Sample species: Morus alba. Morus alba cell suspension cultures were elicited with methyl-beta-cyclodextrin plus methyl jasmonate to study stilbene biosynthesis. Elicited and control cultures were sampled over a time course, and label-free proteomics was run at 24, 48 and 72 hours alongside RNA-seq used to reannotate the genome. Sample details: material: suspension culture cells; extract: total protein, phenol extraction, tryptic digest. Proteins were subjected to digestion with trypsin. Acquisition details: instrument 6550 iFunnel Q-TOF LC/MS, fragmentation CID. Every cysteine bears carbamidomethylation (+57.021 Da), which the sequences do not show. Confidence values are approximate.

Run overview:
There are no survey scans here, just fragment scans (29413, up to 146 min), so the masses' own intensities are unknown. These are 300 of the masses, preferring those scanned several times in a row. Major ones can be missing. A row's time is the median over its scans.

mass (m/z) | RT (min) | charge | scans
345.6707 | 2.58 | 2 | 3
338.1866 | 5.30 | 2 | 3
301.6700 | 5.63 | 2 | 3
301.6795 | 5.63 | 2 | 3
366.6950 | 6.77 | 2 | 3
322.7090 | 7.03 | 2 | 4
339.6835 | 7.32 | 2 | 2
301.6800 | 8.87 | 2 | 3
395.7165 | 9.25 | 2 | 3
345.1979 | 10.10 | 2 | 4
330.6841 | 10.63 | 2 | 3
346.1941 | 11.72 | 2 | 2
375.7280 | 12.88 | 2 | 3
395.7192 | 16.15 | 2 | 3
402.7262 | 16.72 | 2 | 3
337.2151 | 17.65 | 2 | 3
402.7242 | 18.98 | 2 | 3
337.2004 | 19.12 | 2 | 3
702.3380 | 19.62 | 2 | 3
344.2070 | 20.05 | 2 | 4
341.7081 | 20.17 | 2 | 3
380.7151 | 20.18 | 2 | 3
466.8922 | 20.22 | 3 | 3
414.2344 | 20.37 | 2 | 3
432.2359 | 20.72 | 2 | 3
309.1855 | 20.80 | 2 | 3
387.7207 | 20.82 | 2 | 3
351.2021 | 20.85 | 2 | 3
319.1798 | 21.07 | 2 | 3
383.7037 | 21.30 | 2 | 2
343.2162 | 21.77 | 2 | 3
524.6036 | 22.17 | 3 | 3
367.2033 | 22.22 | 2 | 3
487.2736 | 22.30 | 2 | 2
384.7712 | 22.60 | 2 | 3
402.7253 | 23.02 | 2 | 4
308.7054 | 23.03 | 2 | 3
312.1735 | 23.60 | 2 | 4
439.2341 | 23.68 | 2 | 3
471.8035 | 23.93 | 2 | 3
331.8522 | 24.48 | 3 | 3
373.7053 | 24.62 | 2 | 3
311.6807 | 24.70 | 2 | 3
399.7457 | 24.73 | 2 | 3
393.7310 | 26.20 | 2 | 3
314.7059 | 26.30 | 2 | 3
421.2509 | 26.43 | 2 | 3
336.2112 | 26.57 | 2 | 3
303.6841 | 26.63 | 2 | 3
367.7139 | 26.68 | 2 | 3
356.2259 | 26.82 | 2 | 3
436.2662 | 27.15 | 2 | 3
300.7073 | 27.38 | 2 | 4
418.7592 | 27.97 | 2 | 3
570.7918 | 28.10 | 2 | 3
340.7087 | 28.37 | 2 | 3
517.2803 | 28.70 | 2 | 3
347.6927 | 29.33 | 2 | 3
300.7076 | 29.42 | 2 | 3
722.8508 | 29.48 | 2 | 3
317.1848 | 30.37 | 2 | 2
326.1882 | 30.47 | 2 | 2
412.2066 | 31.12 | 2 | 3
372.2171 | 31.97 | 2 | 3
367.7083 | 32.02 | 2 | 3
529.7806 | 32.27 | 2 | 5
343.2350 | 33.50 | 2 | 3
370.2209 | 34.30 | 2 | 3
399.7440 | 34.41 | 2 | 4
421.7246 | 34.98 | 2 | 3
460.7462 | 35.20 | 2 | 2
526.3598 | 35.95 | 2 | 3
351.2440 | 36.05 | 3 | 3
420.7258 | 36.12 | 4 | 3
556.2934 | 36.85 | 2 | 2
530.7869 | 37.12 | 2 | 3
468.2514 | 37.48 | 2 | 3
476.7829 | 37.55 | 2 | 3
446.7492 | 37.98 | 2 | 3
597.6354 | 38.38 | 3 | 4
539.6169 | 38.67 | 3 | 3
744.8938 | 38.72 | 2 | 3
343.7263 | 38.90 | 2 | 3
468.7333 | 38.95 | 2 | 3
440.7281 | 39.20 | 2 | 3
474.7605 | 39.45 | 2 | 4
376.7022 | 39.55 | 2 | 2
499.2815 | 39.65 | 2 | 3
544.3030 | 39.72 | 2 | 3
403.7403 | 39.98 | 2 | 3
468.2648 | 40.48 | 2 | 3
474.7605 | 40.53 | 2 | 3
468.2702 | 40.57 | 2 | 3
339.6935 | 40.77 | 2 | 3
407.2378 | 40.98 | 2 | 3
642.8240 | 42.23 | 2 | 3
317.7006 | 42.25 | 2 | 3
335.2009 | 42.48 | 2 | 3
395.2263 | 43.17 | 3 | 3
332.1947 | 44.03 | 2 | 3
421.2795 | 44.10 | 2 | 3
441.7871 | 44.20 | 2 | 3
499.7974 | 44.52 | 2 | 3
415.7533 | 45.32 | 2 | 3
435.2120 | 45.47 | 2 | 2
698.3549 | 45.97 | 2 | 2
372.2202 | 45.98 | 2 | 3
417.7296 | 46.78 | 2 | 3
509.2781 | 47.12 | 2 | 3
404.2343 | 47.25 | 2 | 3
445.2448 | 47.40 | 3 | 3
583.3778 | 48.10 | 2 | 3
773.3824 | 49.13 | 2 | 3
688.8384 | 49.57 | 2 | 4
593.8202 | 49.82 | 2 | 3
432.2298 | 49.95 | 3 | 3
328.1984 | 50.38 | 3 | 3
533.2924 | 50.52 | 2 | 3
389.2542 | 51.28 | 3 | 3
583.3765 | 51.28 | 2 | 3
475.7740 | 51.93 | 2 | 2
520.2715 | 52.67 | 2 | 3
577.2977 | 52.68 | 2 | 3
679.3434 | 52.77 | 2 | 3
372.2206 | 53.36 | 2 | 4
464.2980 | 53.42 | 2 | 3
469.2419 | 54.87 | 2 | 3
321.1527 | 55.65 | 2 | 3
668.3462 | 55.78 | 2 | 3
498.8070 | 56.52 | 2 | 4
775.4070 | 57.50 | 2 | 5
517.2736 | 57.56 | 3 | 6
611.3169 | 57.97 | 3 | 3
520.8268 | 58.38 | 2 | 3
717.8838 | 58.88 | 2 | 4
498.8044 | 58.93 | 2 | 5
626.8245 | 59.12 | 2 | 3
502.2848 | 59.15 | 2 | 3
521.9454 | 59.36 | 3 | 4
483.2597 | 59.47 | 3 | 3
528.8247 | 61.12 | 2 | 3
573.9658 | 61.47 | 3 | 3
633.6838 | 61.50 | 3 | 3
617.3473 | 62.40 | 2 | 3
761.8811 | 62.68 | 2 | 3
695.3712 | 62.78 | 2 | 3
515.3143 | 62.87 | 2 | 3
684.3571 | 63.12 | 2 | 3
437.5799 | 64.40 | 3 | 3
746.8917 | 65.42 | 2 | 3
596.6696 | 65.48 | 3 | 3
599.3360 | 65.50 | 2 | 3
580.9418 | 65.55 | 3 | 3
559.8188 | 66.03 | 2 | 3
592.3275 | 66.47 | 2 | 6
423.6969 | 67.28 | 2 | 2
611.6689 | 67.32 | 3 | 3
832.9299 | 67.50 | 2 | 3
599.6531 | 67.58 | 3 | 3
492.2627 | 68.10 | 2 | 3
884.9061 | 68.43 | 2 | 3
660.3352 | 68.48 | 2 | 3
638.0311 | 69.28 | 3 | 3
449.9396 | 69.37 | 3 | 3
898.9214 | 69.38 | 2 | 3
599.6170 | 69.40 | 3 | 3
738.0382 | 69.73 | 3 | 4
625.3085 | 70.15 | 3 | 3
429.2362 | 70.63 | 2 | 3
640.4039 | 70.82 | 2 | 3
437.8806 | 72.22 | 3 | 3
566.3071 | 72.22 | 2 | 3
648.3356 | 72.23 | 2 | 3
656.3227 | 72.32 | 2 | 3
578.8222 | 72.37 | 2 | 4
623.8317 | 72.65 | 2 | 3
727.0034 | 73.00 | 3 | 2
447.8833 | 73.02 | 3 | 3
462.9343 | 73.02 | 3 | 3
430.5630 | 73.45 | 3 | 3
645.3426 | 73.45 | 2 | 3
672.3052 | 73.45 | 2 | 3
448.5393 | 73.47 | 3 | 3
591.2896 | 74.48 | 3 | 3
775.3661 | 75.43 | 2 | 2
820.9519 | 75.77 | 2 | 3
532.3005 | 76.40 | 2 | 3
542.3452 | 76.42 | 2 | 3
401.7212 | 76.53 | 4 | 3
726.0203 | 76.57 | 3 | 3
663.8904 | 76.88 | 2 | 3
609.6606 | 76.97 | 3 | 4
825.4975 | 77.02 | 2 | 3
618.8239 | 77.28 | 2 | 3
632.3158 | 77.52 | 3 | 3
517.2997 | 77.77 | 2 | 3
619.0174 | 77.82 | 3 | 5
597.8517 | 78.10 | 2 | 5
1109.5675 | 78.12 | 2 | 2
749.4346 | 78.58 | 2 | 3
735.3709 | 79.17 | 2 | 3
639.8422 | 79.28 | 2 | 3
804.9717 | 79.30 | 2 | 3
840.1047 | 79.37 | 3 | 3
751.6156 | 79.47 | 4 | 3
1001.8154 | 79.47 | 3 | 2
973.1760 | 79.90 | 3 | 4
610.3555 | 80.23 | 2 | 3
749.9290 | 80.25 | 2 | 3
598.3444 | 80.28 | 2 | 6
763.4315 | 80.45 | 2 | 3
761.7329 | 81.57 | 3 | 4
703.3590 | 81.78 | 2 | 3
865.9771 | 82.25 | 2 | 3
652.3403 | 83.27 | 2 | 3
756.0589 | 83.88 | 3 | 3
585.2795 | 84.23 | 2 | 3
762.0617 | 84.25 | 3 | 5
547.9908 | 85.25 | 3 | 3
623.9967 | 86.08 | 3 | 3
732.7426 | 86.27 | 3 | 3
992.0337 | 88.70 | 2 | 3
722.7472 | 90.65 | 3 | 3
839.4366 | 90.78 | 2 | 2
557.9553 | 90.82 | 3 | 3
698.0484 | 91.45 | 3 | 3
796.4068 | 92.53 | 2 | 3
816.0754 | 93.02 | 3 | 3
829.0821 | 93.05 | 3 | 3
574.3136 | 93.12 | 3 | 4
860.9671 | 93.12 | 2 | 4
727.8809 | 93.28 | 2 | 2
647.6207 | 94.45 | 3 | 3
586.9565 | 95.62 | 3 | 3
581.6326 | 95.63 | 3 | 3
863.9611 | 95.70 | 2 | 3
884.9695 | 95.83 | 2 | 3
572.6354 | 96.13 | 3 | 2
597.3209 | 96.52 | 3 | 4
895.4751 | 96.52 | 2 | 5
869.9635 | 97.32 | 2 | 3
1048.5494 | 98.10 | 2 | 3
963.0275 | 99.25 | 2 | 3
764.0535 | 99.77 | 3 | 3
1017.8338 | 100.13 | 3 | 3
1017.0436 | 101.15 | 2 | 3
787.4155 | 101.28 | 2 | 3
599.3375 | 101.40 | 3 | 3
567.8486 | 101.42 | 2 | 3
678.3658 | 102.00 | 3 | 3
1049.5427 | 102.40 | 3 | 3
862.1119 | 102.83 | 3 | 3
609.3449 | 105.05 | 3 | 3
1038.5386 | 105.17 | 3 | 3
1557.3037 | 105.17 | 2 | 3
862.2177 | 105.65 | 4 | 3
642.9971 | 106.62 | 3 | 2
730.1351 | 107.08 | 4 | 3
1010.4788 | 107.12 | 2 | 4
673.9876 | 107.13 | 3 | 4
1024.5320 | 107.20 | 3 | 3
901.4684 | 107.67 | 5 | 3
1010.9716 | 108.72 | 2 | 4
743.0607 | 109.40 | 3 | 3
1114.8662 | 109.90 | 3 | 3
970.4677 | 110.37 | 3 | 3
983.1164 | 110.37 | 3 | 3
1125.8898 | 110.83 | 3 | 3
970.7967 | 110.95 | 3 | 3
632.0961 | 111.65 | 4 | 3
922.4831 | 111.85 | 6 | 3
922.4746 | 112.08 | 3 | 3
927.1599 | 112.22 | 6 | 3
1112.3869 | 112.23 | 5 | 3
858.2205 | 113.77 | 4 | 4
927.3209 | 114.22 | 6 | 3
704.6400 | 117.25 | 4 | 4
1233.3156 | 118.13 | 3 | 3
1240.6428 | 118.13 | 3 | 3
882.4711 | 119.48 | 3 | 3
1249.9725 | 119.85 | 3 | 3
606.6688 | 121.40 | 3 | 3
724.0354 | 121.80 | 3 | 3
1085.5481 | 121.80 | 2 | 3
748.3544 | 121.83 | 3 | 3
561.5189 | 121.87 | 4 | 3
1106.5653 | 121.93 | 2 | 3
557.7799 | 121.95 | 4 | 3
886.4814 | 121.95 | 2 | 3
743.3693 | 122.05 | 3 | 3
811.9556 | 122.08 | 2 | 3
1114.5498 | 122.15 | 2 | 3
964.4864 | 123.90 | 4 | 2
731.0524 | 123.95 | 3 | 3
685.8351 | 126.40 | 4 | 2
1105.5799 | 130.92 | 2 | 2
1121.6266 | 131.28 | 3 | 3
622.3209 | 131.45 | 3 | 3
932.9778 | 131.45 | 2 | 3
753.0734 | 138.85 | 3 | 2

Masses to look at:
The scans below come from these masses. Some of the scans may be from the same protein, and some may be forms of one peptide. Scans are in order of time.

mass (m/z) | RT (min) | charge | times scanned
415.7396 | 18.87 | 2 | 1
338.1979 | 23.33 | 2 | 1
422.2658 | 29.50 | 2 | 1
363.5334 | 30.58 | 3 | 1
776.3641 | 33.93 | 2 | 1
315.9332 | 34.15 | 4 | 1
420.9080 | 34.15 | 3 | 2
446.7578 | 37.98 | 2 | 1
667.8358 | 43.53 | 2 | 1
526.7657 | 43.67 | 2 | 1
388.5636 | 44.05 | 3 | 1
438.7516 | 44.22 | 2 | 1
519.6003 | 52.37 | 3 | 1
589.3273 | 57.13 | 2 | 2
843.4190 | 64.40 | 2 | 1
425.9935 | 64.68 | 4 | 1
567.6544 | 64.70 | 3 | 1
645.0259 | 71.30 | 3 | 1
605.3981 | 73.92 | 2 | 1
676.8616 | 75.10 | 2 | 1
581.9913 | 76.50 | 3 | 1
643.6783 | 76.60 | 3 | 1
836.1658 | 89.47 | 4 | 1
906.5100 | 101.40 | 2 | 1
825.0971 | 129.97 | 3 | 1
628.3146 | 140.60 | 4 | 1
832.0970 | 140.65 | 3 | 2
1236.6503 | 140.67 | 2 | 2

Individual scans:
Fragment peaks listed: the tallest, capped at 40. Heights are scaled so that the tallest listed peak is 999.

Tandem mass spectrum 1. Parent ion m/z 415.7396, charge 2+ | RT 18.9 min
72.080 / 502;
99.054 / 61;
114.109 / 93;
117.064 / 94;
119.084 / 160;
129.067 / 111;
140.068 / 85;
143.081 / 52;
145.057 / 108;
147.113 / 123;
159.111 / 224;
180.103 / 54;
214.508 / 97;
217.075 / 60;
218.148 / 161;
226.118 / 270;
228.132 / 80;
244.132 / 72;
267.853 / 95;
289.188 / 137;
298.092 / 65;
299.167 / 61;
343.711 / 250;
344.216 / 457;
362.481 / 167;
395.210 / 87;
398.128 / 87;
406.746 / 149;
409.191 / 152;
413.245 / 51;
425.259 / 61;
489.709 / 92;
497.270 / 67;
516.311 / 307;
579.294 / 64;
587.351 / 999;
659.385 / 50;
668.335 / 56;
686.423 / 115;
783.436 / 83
First choice: GSVANIAAK (secure, 99%)
Peak annotations: {"y(6)": 587.351, "imm V": 72.080, "y(5)": 516.311, "b(3)-18": 226.118, "y(7)(2+)": 343.711, "y(2)": 218.148, "y(3)": 289.188, "y(1)": 147.113, "y(7)": 686.423, "a(2)": 117.064, "internal-NI": 228.132, "b(3)": 244.132, "internal-AA": 143.081}

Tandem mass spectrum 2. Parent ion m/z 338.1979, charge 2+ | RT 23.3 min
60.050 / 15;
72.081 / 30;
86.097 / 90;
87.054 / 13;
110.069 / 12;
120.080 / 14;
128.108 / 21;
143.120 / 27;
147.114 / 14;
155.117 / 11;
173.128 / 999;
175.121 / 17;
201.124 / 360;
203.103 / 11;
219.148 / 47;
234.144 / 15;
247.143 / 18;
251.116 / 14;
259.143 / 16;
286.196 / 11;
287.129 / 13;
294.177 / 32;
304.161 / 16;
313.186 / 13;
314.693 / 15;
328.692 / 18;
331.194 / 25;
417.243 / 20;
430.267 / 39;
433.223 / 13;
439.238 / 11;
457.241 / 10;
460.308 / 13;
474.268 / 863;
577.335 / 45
First choice: LSGGVNK isolated at M+1 (uncertain, 50%)
Peak annotations: {"a(2)": 173.128, "y(5)": 474.268, "b(2)": 201.124, "imm L/I": 86.097, "imm V": 72.081, "y(4)": 417.243, "parent-18(2+)": 328.692, "y(1)": 147.114, "imm N": 87.054, "y(5)-17": 457.241}

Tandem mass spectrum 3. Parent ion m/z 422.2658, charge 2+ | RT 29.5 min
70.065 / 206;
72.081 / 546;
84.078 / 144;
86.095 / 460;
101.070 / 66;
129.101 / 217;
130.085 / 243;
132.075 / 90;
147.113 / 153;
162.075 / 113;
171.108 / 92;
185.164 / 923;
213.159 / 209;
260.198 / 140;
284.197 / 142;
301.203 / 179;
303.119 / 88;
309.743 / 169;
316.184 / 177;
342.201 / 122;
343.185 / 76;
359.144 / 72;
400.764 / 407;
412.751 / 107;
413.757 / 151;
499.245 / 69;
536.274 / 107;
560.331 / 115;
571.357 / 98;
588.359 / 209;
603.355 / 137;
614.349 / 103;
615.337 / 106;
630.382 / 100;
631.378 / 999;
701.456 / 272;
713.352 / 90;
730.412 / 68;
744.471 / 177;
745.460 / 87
First choice: VLAK(carb)ELK (probable, 90%)
Peak annotations: {"y(5)": 631.378, "a(2)": 185.164, "imm V": 72.081, "imm L/I": 86.095, "y(1)-17": 130.085, "y(1)-18": 129.101, "b(2)": 213.159, "y(6)": 744.471, "y(1)": 147.113, "parent-17(2+)": 413.757, "b(3)": 284.197, "y(2)": 260.198, "y(5)-17": 614.349}

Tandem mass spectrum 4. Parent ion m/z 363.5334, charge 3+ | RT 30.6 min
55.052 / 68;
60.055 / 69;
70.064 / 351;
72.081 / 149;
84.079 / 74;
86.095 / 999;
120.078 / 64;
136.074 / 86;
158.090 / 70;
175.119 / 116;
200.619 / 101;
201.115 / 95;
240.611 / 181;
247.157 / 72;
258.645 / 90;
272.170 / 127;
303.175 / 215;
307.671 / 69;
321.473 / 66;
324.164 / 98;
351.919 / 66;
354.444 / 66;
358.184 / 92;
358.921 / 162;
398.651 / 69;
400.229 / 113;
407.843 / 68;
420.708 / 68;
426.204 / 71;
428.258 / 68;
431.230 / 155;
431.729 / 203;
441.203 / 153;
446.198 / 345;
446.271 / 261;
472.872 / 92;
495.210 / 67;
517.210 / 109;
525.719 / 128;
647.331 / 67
First choice: LNLTYTHAR (probable, 85%)
Peak annotations: {"imm L/I": 86.095, "y(7)(2+)": 431.230, "y(1)": 175.119, "y(5)(2+)": 324.164, "imm Y": 136.074, "y(1)-17": 158.090, "y(5)": 647.331}

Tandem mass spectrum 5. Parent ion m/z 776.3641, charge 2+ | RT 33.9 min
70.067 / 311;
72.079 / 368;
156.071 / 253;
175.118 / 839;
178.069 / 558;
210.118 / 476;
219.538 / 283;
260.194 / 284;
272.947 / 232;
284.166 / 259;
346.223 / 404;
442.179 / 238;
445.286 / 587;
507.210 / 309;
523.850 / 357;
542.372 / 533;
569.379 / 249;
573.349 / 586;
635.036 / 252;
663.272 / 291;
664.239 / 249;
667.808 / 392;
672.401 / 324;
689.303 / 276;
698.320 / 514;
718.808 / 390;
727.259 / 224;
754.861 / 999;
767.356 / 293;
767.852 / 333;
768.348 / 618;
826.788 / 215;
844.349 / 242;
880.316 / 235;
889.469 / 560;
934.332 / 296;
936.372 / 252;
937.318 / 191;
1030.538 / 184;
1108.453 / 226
First choice: VGMSCQGCVGAVK(carb)R (probable, 90%)
Peak annotations: {"y(1)": 175.118, "parent-17(2+) M+1": 768.348, "y(3)": 445.286, "y(5)": 573.349, "y(8)": 889.469, "y(12)(2+)": 698.320, "y(2)": 346.223, "imm V": 72.079, "parent-17(2+)": 767.852, "parent-18(2+)": 767.356, "b(6)": 663.272, "b(13)(2+)": 689.303, "b(8)": 880.316}

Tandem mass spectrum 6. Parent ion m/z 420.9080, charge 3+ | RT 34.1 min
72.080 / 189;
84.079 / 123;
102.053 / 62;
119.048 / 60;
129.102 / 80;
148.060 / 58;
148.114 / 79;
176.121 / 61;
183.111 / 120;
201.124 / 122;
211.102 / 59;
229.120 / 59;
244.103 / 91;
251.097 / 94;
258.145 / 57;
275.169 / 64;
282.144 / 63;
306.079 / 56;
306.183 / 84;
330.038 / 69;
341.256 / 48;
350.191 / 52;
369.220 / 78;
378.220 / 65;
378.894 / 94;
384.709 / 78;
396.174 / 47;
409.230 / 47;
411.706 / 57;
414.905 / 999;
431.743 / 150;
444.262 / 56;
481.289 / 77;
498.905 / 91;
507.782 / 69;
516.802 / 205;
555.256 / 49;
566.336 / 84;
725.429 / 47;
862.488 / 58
First choice: EVAVHLHSLGAK (secure, 99%)
Peak annotations: {"parent-18(3+)": 414.905, "y(10)(2+)": 516.802, "imm V": 72.080, "y(8)(2+)": 431.743, "imm K-17": 84.079, "a(2)": 201.124, "y(11)(2+)": 566.336, "y(1)-18": 129.102, "b(7)-18(2+)": 384.709, "y(9)(2+)": 481.289, "y(3)": 275.169, "b(3)-18": 282.144, "a(1)": 102.053, "b(2)": 229.120, "y(8)": 862.488, "y(3)-17": 258.145, "y(7)": 725.429}

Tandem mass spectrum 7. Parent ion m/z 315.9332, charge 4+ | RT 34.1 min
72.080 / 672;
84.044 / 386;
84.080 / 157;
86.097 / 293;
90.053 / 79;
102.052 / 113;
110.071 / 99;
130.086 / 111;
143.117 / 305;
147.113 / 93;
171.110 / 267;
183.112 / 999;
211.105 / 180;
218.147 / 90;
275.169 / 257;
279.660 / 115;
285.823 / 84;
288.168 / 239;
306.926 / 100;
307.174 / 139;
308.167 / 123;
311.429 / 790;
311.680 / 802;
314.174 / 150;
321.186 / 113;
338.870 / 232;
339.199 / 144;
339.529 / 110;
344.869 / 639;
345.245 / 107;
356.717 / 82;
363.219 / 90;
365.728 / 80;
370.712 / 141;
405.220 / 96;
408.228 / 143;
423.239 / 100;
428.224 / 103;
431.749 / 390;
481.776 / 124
First choice: EVAVHLHSLGAK (secure, 98%)
Peak annotations: {"parent-17(4+)": 311.680, "parent-18(4+)": 311.429, "imm V": 72.080, "y(10)(3+)": 344.869, "y(8)(2+)": 431.749, "imm E-18": 84.044, "imm L/I": 86.097, "y(3)": 275.169, "y(8)(3+)": 288.168, "b(2)-18": 211.105, "imm K-17": 84.080, "y(9)(3+)": 321.186, "y(1)-17": 130.086, "b(8)-18(2+)": 428.224, "y(8)-17(2+)": 423.239, "imm H": 110.071, "y(1)": 147.113, "y(2)": 218.147, "y(7)(2+)": 363.219}

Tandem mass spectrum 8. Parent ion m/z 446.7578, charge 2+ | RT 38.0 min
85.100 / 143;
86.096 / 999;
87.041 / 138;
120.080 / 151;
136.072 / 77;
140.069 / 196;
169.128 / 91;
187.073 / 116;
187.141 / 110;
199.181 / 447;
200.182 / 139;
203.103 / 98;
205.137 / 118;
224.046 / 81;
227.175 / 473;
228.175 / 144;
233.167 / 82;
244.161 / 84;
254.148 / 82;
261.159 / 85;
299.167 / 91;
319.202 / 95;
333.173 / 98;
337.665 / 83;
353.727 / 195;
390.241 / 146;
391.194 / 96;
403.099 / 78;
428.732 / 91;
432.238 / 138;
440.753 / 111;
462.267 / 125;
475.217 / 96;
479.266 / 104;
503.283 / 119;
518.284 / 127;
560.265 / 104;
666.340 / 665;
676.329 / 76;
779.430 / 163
First choice: ILYAVDAK (probable, 90%)
Peak annotations: {"imm L/I": 86.096, "y(6)": 666.340, "b(2)": 227.175, "a(2)": 199.181, "y(7)": 779.430, "b(3)": 390.241, "a(2) M+1": 200.182, "y(4)": 432.238, "y(5)": 503.283, "internal-DA": 187.073, "y(3)": 333.173}

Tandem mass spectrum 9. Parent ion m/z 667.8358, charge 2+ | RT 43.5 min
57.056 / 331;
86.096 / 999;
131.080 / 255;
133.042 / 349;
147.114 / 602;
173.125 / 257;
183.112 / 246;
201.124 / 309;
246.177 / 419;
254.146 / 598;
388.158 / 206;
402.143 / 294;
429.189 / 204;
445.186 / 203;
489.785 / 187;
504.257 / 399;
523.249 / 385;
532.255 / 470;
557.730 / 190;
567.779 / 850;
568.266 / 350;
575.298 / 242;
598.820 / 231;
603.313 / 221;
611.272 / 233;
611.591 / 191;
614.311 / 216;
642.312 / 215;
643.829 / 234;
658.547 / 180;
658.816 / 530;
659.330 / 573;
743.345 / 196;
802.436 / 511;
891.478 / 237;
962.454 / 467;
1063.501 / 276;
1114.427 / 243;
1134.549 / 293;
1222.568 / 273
First choice: ISATCNLAEEVK (secure, 99%)
Peak annotations: {"imm L/I": 86.096, "y(10)(2+)": 567.779, "y(1)": 147.114, "b(3)-18": 254.146, "parent-17(2+)": 659.330, "parent-18(2+)": 658.816, "y(7)": 802.436, "y(9)(2+)": 532.255, "y(8)": 962.454, "y(2)": 246.177, "y(4)": 504.257, "y(9)-18(2+)": 523.249, "imm C(cam)": 133.042, "b(2)": 201.124, "y(10)": 1134.549, "y(9)": 1063.501, "a(2)": 173.125, "b(2)-18": 183.112, "y(5)": 575.298, "b(7)-17": 743.345}

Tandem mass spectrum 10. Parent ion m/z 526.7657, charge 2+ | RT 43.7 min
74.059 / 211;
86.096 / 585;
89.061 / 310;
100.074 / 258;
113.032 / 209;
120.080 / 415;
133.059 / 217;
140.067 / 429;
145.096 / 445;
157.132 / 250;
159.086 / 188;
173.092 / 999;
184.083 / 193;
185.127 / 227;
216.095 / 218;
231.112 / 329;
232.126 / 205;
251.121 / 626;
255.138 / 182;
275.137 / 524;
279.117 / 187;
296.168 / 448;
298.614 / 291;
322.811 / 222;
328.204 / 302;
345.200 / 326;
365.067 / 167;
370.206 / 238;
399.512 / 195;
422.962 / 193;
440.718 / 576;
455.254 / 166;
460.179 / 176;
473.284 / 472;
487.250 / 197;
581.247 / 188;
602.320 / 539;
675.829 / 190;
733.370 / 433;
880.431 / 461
First choice: TAFMEIQGR (secure, 99%)
Peak annotations: {"b(2)": 173.092, "imm L/I": 86.096, "y(7)(2+)": 440.718, "y(5)": 602.320, "y(4)": 473.284, "y(7)": 880.431, "a(2)": 145.096, "y(6)": 733.370, "imm F": 120.080, "a(1)": 74.059}

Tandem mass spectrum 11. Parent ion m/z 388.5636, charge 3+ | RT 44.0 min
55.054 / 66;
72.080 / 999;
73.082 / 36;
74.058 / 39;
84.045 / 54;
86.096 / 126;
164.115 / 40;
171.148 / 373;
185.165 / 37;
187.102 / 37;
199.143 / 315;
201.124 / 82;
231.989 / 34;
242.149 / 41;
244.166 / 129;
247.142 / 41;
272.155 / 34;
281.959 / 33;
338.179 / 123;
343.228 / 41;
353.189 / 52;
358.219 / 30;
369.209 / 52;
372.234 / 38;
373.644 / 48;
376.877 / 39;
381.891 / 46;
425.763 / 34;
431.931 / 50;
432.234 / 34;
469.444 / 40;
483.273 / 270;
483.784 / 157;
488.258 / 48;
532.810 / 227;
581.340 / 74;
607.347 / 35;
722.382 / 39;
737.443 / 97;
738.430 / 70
First choice: VVDLGVTHVPK (secure, 99%)
Peak annotations: {"imm V": 72.080, "a(2)": 171.148, "b(2)": 199.143, "y(9)(2+)": 483.273, "y(10)(2+)": 532.810, "y(2)": 244.166, "imm L/I": 86.096, "y(7)": 737.443, "internal-VT": 201.124, "y(5)": 581.340, "y(3)": 343.228, "imm V M+1": 73.082, "y(8)(2+)": 425.763}

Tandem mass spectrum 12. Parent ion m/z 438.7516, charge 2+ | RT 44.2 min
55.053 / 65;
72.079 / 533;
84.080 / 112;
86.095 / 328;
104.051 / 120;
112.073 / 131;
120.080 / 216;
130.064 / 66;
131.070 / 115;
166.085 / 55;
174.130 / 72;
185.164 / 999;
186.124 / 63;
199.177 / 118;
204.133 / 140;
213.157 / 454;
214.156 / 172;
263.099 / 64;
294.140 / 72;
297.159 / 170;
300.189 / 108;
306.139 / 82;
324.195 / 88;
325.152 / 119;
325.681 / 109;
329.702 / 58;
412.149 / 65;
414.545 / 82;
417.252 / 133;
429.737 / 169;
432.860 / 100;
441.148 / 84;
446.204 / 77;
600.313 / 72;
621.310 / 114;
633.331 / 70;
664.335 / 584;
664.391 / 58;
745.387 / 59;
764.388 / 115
First choice: not identified

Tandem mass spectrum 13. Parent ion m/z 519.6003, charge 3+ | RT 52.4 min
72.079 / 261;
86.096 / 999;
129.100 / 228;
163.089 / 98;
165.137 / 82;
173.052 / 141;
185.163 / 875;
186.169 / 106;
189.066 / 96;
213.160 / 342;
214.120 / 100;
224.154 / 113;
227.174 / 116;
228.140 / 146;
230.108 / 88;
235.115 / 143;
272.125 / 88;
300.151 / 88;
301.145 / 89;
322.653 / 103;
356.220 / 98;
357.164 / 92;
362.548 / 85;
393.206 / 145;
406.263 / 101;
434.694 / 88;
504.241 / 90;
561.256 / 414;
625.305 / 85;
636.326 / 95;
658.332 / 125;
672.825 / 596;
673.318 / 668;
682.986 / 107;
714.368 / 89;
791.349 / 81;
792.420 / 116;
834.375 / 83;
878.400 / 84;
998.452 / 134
First choice: LVPHIYCIGDANGK (probable, 90%)
Peak annotations: {"imm L/I": 86.096, "a(2)": 185.163, "y(12)(2+)": 672.825, "b(2)": 213.160, "imm V": 72.079, "y(1)-18": 129.100, "a(2) M+1": 186.169, "y(5)": 504.241, "y(8)": 834.375}

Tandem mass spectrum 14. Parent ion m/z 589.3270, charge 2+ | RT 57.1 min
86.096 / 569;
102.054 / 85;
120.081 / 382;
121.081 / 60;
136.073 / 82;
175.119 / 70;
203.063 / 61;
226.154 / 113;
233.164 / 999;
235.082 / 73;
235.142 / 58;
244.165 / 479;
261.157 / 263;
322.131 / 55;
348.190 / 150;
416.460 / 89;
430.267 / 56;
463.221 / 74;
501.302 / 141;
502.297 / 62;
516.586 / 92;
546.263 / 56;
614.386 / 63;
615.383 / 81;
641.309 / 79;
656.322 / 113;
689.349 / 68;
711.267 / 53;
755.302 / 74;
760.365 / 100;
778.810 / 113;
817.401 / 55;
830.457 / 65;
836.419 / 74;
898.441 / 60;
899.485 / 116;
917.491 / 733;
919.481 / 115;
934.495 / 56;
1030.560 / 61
First choice: FISDTLASVPK (secure, 99%)
Peak annotations: {"a(2)": 233.164, "y(9)": 917.491, "imm L/I": 86.096, "y(2)": 244.165, "imm F": 120.081, "b(2)": 261.157, "b(3)": 348.190, "y(5)": 501.302, "y(9)-18": 899.485, "y(2)-18": 226.154, "b(4)": 463.221, "y(8)": 830.457, "y(6)": 614.386, "y(10)": 1030.560, "b(5)-18": 546.263, "y(4)": 430.267, "b(9)": 934.495, "b(8)-18": 817.401}

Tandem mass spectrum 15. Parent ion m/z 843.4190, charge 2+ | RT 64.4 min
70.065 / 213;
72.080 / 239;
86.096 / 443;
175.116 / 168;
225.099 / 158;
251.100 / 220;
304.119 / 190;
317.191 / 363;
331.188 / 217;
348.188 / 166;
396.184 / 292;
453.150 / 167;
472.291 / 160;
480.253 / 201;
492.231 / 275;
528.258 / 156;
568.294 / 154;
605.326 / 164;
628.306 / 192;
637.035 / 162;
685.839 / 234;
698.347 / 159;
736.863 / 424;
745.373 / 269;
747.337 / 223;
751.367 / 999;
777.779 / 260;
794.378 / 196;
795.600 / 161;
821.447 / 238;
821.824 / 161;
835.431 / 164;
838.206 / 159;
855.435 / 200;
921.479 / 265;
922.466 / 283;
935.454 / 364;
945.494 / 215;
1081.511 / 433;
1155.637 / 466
First choice: LGSYALCGLPSSYAAR (probable, 90%)
Peak annotations: {"y(7)": 751.367, "imm L/I": 86.096, "y(10)": 1081.511, "b(9)": 935.454, "y(3)": 317.191, "y(9)": 921.479, "b(7)-18": 747.337, "imm P": 70.065, "y(4)": 480.253, "y(1)": 175.116, "internal-YAL": 348.188, "b(6)": 605.326}

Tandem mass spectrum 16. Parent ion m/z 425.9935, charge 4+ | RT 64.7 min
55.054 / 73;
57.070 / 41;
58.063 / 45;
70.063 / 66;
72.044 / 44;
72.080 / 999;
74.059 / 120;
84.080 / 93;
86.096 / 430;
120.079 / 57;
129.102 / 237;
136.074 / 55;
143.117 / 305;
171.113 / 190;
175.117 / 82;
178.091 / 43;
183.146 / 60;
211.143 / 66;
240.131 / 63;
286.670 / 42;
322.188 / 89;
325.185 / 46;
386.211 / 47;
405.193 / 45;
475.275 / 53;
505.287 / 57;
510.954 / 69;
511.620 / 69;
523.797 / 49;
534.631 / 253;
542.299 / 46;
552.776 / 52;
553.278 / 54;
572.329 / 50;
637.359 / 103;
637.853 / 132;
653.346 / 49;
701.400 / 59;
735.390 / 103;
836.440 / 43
First choice: VAEKPLNLTYIHFR (secure, 99%)
Peak annotations: {"imm V": 72.080, "imm L/I": 86.096, "a(2)": 143.117, "y(13)(3+)": 534.631, "b(2)": 171.113, "imm T": 74.059, "y(10)(2+)": 637.359, "y(5)": 735.390, "imm K-17": 84.080, "y(2)": 322.188, "y(1)": 175.117, "y(12)(3+)": 510.954, "imm P": 70.063, "internal-PL": 211.143, "y(11)(2+)": 701.400, "imm F": 120.079, "imm Y": 136.074, "y(7)(2+)": 475.275, "y(4)": 572.329, "internal-PLN": 325.185, "y(6)": 836.440, "y(4)(2+)": 286.670}

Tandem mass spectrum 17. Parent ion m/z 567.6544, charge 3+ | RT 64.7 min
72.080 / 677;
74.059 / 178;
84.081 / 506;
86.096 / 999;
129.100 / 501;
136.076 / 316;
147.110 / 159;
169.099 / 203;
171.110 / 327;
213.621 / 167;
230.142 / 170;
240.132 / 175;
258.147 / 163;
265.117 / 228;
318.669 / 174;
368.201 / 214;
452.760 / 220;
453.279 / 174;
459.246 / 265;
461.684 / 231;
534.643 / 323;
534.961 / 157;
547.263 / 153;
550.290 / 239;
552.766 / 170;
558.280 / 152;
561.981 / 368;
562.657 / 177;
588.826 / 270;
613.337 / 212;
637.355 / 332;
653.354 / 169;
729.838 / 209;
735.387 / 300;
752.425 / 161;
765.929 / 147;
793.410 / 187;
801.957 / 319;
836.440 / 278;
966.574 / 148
The same neutral mass as scan 16, at another charge and at about the same time. Shared peaks include that scan's b(2), y(5), y(6) and y(10)(2+).
First choice: VAEKPLNLTYIHFR (secure, 99%)
Peak annotations: {"imm L/I": 86.096, "imm V": 72.080, "imm K-17": 84.081, "parent-17(3+)": 561.981, "y(10)(2+)": 637.355, "b(2)": 171.110, "imm Y": 136.076, "y(5)": 735.387, "y(6)": 836.440, "y(9)(2+)": 588.826, "y(3)": 459.246, "internal-TY": 265.117, "y(5)(2+)": 368.201, "b(11)-17(2+)": 613.337, "imm T": 74.059, "internal-EK-18": 240.132, "internal-KPLN": 453.279, "internal-EK": 258.147, "b(7)": 752.425, "b(9)": 966.574, "y(12)(2+)": 765.929}

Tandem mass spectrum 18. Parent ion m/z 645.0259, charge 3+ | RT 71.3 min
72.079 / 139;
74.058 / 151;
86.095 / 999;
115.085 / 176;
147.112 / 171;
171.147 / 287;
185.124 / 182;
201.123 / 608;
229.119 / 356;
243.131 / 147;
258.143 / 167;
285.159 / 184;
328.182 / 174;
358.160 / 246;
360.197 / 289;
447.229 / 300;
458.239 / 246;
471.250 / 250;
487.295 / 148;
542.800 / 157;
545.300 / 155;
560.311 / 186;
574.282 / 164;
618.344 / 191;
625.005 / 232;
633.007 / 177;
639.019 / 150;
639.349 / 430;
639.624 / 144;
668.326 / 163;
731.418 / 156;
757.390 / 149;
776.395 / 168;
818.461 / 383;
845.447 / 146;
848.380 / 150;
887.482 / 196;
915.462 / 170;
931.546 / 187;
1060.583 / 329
First choice: GKVDIFIGGIGTGGTISGAGR (uncertain, 60%)
Peak annotations: {"imm L/I": 86.095, "parent-17(3+)": 639.349, "y(5)": 447.229, "y(4)": 360.197, "y(11)-18(2+)": 458.239, "b(9)": 887.482, "y(6)": 560.311, "y(11)-18": 915.462, "internal-ISG": 258.143, "parent-18(3+)": 639.019, "y(9)-18": 757.390, "imm V": 72.079}

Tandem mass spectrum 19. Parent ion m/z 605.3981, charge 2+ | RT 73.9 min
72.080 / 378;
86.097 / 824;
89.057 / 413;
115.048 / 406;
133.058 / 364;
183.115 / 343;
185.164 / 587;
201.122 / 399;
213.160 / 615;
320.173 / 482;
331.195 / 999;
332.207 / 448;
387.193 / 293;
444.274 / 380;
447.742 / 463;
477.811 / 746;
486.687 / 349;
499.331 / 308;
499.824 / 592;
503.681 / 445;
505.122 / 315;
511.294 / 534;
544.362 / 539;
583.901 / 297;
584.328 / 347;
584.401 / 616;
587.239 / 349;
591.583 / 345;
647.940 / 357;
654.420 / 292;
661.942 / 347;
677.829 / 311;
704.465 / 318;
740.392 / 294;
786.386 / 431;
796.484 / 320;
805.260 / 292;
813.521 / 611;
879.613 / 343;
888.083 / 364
First choice: none found

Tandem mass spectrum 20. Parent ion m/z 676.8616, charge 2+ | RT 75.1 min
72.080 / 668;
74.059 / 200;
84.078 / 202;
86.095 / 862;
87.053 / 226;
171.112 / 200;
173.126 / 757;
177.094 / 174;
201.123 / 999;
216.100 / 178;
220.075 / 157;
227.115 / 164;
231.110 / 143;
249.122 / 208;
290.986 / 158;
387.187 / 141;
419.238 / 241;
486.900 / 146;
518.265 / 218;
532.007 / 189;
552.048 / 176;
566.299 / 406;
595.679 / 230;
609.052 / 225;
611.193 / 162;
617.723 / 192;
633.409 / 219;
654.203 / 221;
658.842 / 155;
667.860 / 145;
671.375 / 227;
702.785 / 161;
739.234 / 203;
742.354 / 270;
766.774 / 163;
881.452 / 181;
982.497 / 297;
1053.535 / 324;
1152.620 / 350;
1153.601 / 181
First choice: TVVATDTVFPFR (secure, 99%)
Peak annotations: {"b(2)": 201.123, "a(2)": 173.126, "imm V": 72.080, "y(4)": 566.299, "y(9)": 1053.535, "y(8)": 982.497, "y(3)": 419.238, "y(9)-18(2+)": 518.265, "a(1)": 74.059, "internal-VA": 171.112, "y(7)": 881.452, "parent-18(2+)": 667.860, "internal-VATD": 387.187}

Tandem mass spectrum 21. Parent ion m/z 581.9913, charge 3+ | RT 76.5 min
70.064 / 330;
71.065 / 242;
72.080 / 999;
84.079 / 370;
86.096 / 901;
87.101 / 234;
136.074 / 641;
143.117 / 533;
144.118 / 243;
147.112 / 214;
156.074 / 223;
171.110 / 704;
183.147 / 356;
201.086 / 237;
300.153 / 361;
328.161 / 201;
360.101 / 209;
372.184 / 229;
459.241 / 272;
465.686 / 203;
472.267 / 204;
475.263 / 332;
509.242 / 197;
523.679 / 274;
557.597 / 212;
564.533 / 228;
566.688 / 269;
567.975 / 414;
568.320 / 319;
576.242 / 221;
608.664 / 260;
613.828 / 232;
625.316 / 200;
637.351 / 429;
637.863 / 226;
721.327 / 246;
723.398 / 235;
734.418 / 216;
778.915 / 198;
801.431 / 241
First choice: VAEK(carb)PLNLTYIHFR (outside chance, 35%)
Peak annotations: {"imm V": 72.080, "imm L/I": 86.096, "b(2)": 171.110, "imm Y": 136.074, "a(2)": 143.117, "y(10)(2+)": 637.351, "b(3)": 300.153, "y(7)(2+)": 475.263, "imm P": 70.064, "y(3)": 459.241, "internal-AE": 201.086, "internal-AEK(carb)": 372.184, "y(12)-17(2+)": 778.915}

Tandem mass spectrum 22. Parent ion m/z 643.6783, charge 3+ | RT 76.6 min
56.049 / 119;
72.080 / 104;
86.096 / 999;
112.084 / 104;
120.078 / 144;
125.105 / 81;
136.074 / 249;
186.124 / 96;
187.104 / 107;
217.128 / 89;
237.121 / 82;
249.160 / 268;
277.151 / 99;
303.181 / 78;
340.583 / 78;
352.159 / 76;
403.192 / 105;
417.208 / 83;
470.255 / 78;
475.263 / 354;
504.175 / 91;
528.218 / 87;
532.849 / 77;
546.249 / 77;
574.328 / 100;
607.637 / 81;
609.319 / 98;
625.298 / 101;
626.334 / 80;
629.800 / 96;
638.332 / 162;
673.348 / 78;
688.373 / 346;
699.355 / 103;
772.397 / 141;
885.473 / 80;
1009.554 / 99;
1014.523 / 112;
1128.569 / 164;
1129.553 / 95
First choice: APFTQGLGLENINVATQR (secure, 99%)
Peak annotations: {"imm L/I": 86.096, "y(4)": 475.263, "y(6)": 688.373, "b(11)": 1128.569, "imm F": 120.078, "b(8)": 772.397, "b(10)": 1014.523, "imm V": 72.080, "y(5)": 574.328, "b(4)": 417.208, "b(9)": 885.473, "y(2)": 303.181}

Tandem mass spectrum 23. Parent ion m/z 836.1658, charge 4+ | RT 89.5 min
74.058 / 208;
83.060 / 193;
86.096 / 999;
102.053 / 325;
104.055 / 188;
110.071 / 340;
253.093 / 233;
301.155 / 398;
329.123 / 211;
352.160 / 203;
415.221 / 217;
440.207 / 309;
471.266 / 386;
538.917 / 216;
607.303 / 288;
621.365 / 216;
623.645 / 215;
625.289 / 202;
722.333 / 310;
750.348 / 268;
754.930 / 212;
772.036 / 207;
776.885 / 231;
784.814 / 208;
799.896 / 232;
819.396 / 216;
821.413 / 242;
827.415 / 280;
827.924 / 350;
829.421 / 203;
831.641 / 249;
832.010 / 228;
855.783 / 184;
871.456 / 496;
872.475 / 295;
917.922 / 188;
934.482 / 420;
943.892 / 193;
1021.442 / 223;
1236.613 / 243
First choice: unassigned

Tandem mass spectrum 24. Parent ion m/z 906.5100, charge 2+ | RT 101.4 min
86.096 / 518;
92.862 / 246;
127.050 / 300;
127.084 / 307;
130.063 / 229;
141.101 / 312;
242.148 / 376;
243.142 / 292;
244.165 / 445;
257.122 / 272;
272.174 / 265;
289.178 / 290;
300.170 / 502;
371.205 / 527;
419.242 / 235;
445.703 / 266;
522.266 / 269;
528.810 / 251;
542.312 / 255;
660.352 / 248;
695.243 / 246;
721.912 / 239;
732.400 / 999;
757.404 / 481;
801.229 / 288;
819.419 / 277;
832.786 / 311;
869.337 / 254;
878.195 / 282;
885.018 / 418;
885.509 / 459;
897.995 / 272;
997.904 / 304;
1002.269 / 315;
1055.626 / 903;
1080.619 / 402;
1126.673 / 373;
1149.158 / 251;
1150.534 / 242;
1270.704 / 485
First choice: unidentified

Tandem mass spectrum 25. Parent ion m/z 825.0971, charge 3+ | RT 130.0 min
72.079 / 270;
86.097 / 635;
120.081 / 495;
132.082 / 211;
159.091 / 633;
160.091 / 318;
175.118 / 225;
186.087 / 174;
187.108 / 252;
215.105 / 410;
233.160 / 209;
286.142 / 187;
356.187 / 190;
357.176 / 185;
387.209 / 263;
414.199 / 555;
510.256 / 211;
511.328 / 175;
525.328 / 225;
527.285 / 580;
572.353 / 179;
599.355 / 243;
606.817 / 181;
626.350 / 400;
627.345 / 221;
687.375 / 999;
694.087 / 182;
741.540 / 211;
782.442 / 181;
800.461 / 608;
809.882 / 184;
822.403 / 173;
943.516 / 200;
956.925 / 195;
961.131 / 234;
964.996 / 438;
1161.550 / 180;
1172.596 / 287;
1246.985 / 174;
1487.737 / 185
First choice: DVAQLVGFLATDAGEWIN(deam)GQIVR (secure, 98%)
Peak annotations: {"y(6)": 687.375, "imm L/I": 86.097, "imm W": 159.091, "y(7)": 800.461, "b(5)": 527.285, "b(4)": 414.199, "imm F": 120.081, "y(18)-18(2+)": 964.996, "b(2)": 215.105, "b(6)": 626.350, "y(10)": 1172.596, "imm V": 72.079, "a(2)": 187.108, "y(1)": 175.118, "b(5)-17": 510.256, "b(9)": 943.516, "b(3)": 286.142, "b(15)": 1487.737, "y(5)": 572.353, "internal-GQ": 186.087}

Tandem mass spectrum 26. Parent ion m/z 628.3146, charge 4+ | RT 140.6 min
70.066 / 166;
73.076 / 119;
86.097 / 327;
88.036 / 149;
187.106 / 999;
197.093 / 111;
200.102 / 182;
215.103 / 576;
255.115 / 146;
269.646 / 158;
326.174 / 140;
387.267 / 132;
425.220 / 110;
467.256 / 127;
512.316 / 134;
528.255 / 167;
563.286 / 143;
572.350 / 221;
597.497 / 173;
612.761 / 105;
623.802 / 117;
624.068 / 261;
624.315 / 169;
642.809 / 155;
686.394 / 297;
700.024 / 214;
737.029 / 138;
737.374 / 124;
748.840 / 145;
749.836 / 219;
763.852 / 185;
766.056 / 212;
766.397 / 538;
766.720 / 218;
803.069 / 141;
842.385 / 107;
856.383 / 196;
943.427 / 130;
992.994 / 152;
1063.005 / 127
First choice: DVAQLVGFLATDAGEWINGQIVR with a calcium ion in place of two protons (+37.947 Da) (unlocalised) (uncertain, 40%)
Peak annotations: {"a(2)": 187.106, "b(2)": 215.103, "imm L/I": 86.097, "y(6)": 686.394, "parent-17(4+)": 624.068, "y(5)": 572.350, "parent-17(4+) M+1": 624.315, "y(13)(2+)": 748.840, "y(3)": 387.267, "parent-18(4+)": 623.802, "b(2)-18": 197.093}

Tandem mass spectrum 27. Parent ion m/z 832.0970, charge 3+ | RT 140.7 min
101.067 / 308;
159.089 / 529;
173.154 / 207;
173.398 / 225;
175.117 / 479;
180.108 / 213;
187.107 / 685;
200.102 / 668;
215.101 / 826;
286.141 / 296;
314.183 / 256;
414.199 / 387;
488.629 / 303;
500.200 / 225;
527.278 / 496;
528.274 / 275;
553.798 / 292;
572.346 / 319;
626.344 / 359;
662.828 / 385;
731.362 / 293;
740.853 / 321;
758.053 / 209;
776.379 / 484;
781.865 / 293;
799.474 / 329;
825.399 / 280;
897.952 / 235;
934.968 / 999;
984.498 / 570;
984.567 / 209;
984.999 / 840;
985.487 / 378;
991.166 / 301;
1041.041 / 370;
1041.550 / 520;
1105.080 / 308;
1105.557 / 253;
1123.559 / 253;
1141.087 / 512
First choice: DVAQLVGFLATDAGEWINGQIVR + a sodium ion in place of a proton (+21.982 Da) (site open) (uncertain, 40%)
Peak annotations: {"y(17)(2+)": 934.968, "y(18)(2+) M+1": 984.999, "b(2)": 215.101, "a(2)": 187.107, "internal-AQ": 200.102, "y(18)(2+)": 984.498, "imm W": 159.089, "y(19)(2+) M+1": 1041.550, "b(5)": 527.278, "y(14)(2+)": 776.379, "y(1)": 175.117, "b(4)": 414.199, "y(19)(2+)": 1041.041, "b(6)": 626.344, "y(7)": 799.474, "y(13)(2+)": 740.853, "y(5)": 572.346, "y(20)(2+)": 1105.080, "b(3)": 286.141, "y(16)-17(2+)": 897.952}

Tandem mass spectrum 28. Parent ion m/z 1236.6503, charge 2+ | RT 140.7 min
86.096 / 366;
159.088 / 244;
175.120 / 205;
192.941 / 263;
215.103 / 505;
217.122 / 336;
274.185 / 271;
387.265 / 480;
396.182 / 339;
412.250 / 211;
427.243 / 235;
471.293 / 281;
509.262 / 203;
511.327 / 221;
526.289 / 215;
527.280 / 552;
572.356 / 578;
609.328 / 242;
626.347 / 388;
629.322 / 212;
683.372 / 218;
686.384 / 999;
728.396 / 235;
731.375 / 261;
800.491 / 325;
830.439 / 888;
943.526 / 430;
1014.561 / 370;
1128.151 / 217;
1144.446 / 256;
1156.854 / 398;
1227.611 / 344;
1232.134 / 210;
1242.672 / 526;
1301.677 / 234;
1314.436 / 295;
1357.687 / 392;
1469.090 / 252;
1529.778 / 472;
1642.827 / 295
Relative to scan 25, the neutral mass is about 0.98 Da lighter. Recurring here: scan 25's b(2), b(5), b(6), b(9), y(1) and y(5). Shifted by that mass: scan 25's y(6) to 686.384.
First choice: DVAQLVGFLATDAGEWINGQIVR (secure, 99%)
Peak annotations: {"y(6)": 686.384, "b(8)": 830.439, "y(5)": 572.356, "b(5)": 527.280, "y(11)": 1242.672, "b(2)": 215.103, "y(3)": 387.265, "y(14)": 1529.778, "b(9)": 943.526, "y(12)": 1357.687, "b(6)": 626.347, "b(10)": 1014.561, "imm L/I": 86.096, "b(4)-18": 396.182, "y(15)": 1642.827, "y(2)": 274.185, "b(6)-17": 609.328, "b(13)": 1301.677, "b(7)": 683.372, "y(1)": 175.120, "b(5)-18": 509.262}

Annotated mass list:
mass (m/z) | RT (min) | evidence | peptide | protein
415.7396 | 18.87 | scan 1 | GSVANIAAK | Cysteine synthase (W9RQQ6)
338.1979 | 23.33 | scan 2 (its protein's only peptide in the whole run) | LSGGVNK isolated at M+1 (uncertain) | Beta-glucosidase 12 (W9QD31), if the peptide is right (rests on one peptide)
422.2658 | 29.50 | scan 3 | VLAK(carb)ELK | fructose-bisphosphate aldolase (W9RFS1)
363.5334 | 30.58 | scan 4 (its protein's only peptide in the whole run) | LNLTYTHAR | a variant or close relative of VWFA domain-containing protein (W9RY76) (rests on one peptide)
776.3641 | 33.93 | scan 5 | VGMSCQGCVGAVK(carb)R | Copper transport protein ATOX1 (W9QGD7)
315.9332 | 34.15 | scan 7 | EVAVHLHSLGAK | fructose-bisphosphate aldolase (W9RFS1)
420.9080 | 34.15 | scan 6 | EVAVHLHSLGAK | fructose-bisphosphate aldolase (W9RFS1)
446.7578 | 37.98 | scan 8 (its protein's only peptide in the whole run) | ILYAVDAK | Protein ATEB1 homolog 2 (W9QQ60) (rests on one peptide)
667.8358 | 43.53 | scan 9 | ISATCNLAEEVK | Outer envelope pore protein 24 (W9SHG8)
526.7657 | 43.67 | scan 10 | TAFMEIQGR | Prefoldin subunit 1 (W9RLK5)
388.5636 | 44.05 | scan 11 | VVDLGVTHVPK | PPPDE domain-containing protein (W9S355)
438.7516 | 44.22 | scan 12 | unlabelled | -
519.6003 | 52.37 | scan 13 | LVPHIYCIGDANGK | dihydrolipoyl dehydrogenase (W9QVW5)
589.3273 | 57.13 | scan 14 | FISDTLASVPK | EIF3F/CSN6-like C-terminal domain-containing protein (W9QY95)
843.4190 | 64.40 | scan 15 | LGSYALCGLPSSYAAR | 3-isopropylmalate dehydratase small subunit (W9RQ13)
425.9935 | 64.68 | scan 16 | VAEKPLNLTYIHFR | Outer envelope pore protein 24 (W9SHG8)
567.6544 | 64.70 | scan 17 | VAEKPLNLTYIHFR | Outer envelope pore protein 24 (W9SHG8)
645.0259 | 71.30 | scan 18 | GKVDIFIGGIGTGGTISGAGR (uncertain) | Cysteine synthase (W9RQQ6), if the peptide is right
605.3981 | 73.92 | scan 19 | unlabelled | -
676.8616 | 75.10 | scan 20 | TVVATDTVFPFR | Membrane-associated 30 kDa protein (W9REV4)
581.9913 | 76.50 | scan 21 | VAEK(carb)PLNLTYIHFR (only a guess) | Outer envelope pore protein 24 (W9SHG8), if the peptide is right
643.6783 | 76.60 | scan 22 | APFTQGLGLENINVATQR | dihydrolipoyl dehydrogenase (W9QVW5)
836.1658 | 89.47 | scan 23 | unlabelled | -
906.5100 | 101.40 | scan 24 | unlabelled | -
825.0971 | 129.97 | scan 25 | DVAQLVGFLATDAGEWIN(deam)GQIVR | fructose-bisphosphate aldolase (W9RFS1)
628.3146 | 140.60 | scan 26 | DVAQLVGFLATDAGEWINGQIVR with a calcium ion in place of two protons (+37.947 Da) (unlocalised) (only a guess) | fructose-bisphosphate aldolase (W9RFS1), if the peptide is right
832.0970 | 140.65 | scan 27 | DVAQLVGFLATDAGEWINGQIVR plus a sodium ion in place of a proton (+21.982 Da), site not determined (only a guess) | fructose-bisphosphate aldolase (W9RFS1), if the peptide is right
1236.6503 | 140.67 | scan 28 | DVAQLVGFLATDAGEWINGQIVR | fructose-bisphosphate aldolase (W9RFS1)

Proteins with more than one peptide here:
- Scans 3, 6, 7, 25 and 28: 3 peptides of fructose-bisphosphate aldolase (L484_022958, W9RFS1, Morus notabilis). These scans cover residues 25-36, 173-179 and 224-246 of its 595 residues. Scans 26 and 27 may belong here too.
- Scans 9, 16 and 17: 2 peptides of Outer envelope pore protein 24 (L484_021189, W9SHG8, Morus notabilis). These scans cover residues 79-92 and 188-199 of its 213 residues. Scan 21 may belong here too.
- Scans 13 and 22: 2 peptides of dihydrolipoyl dehydrogenase (L484_007729, W9QVW5, Morus notabilis). These scans cover residues 356-373 and 391-404 of its 566 residues.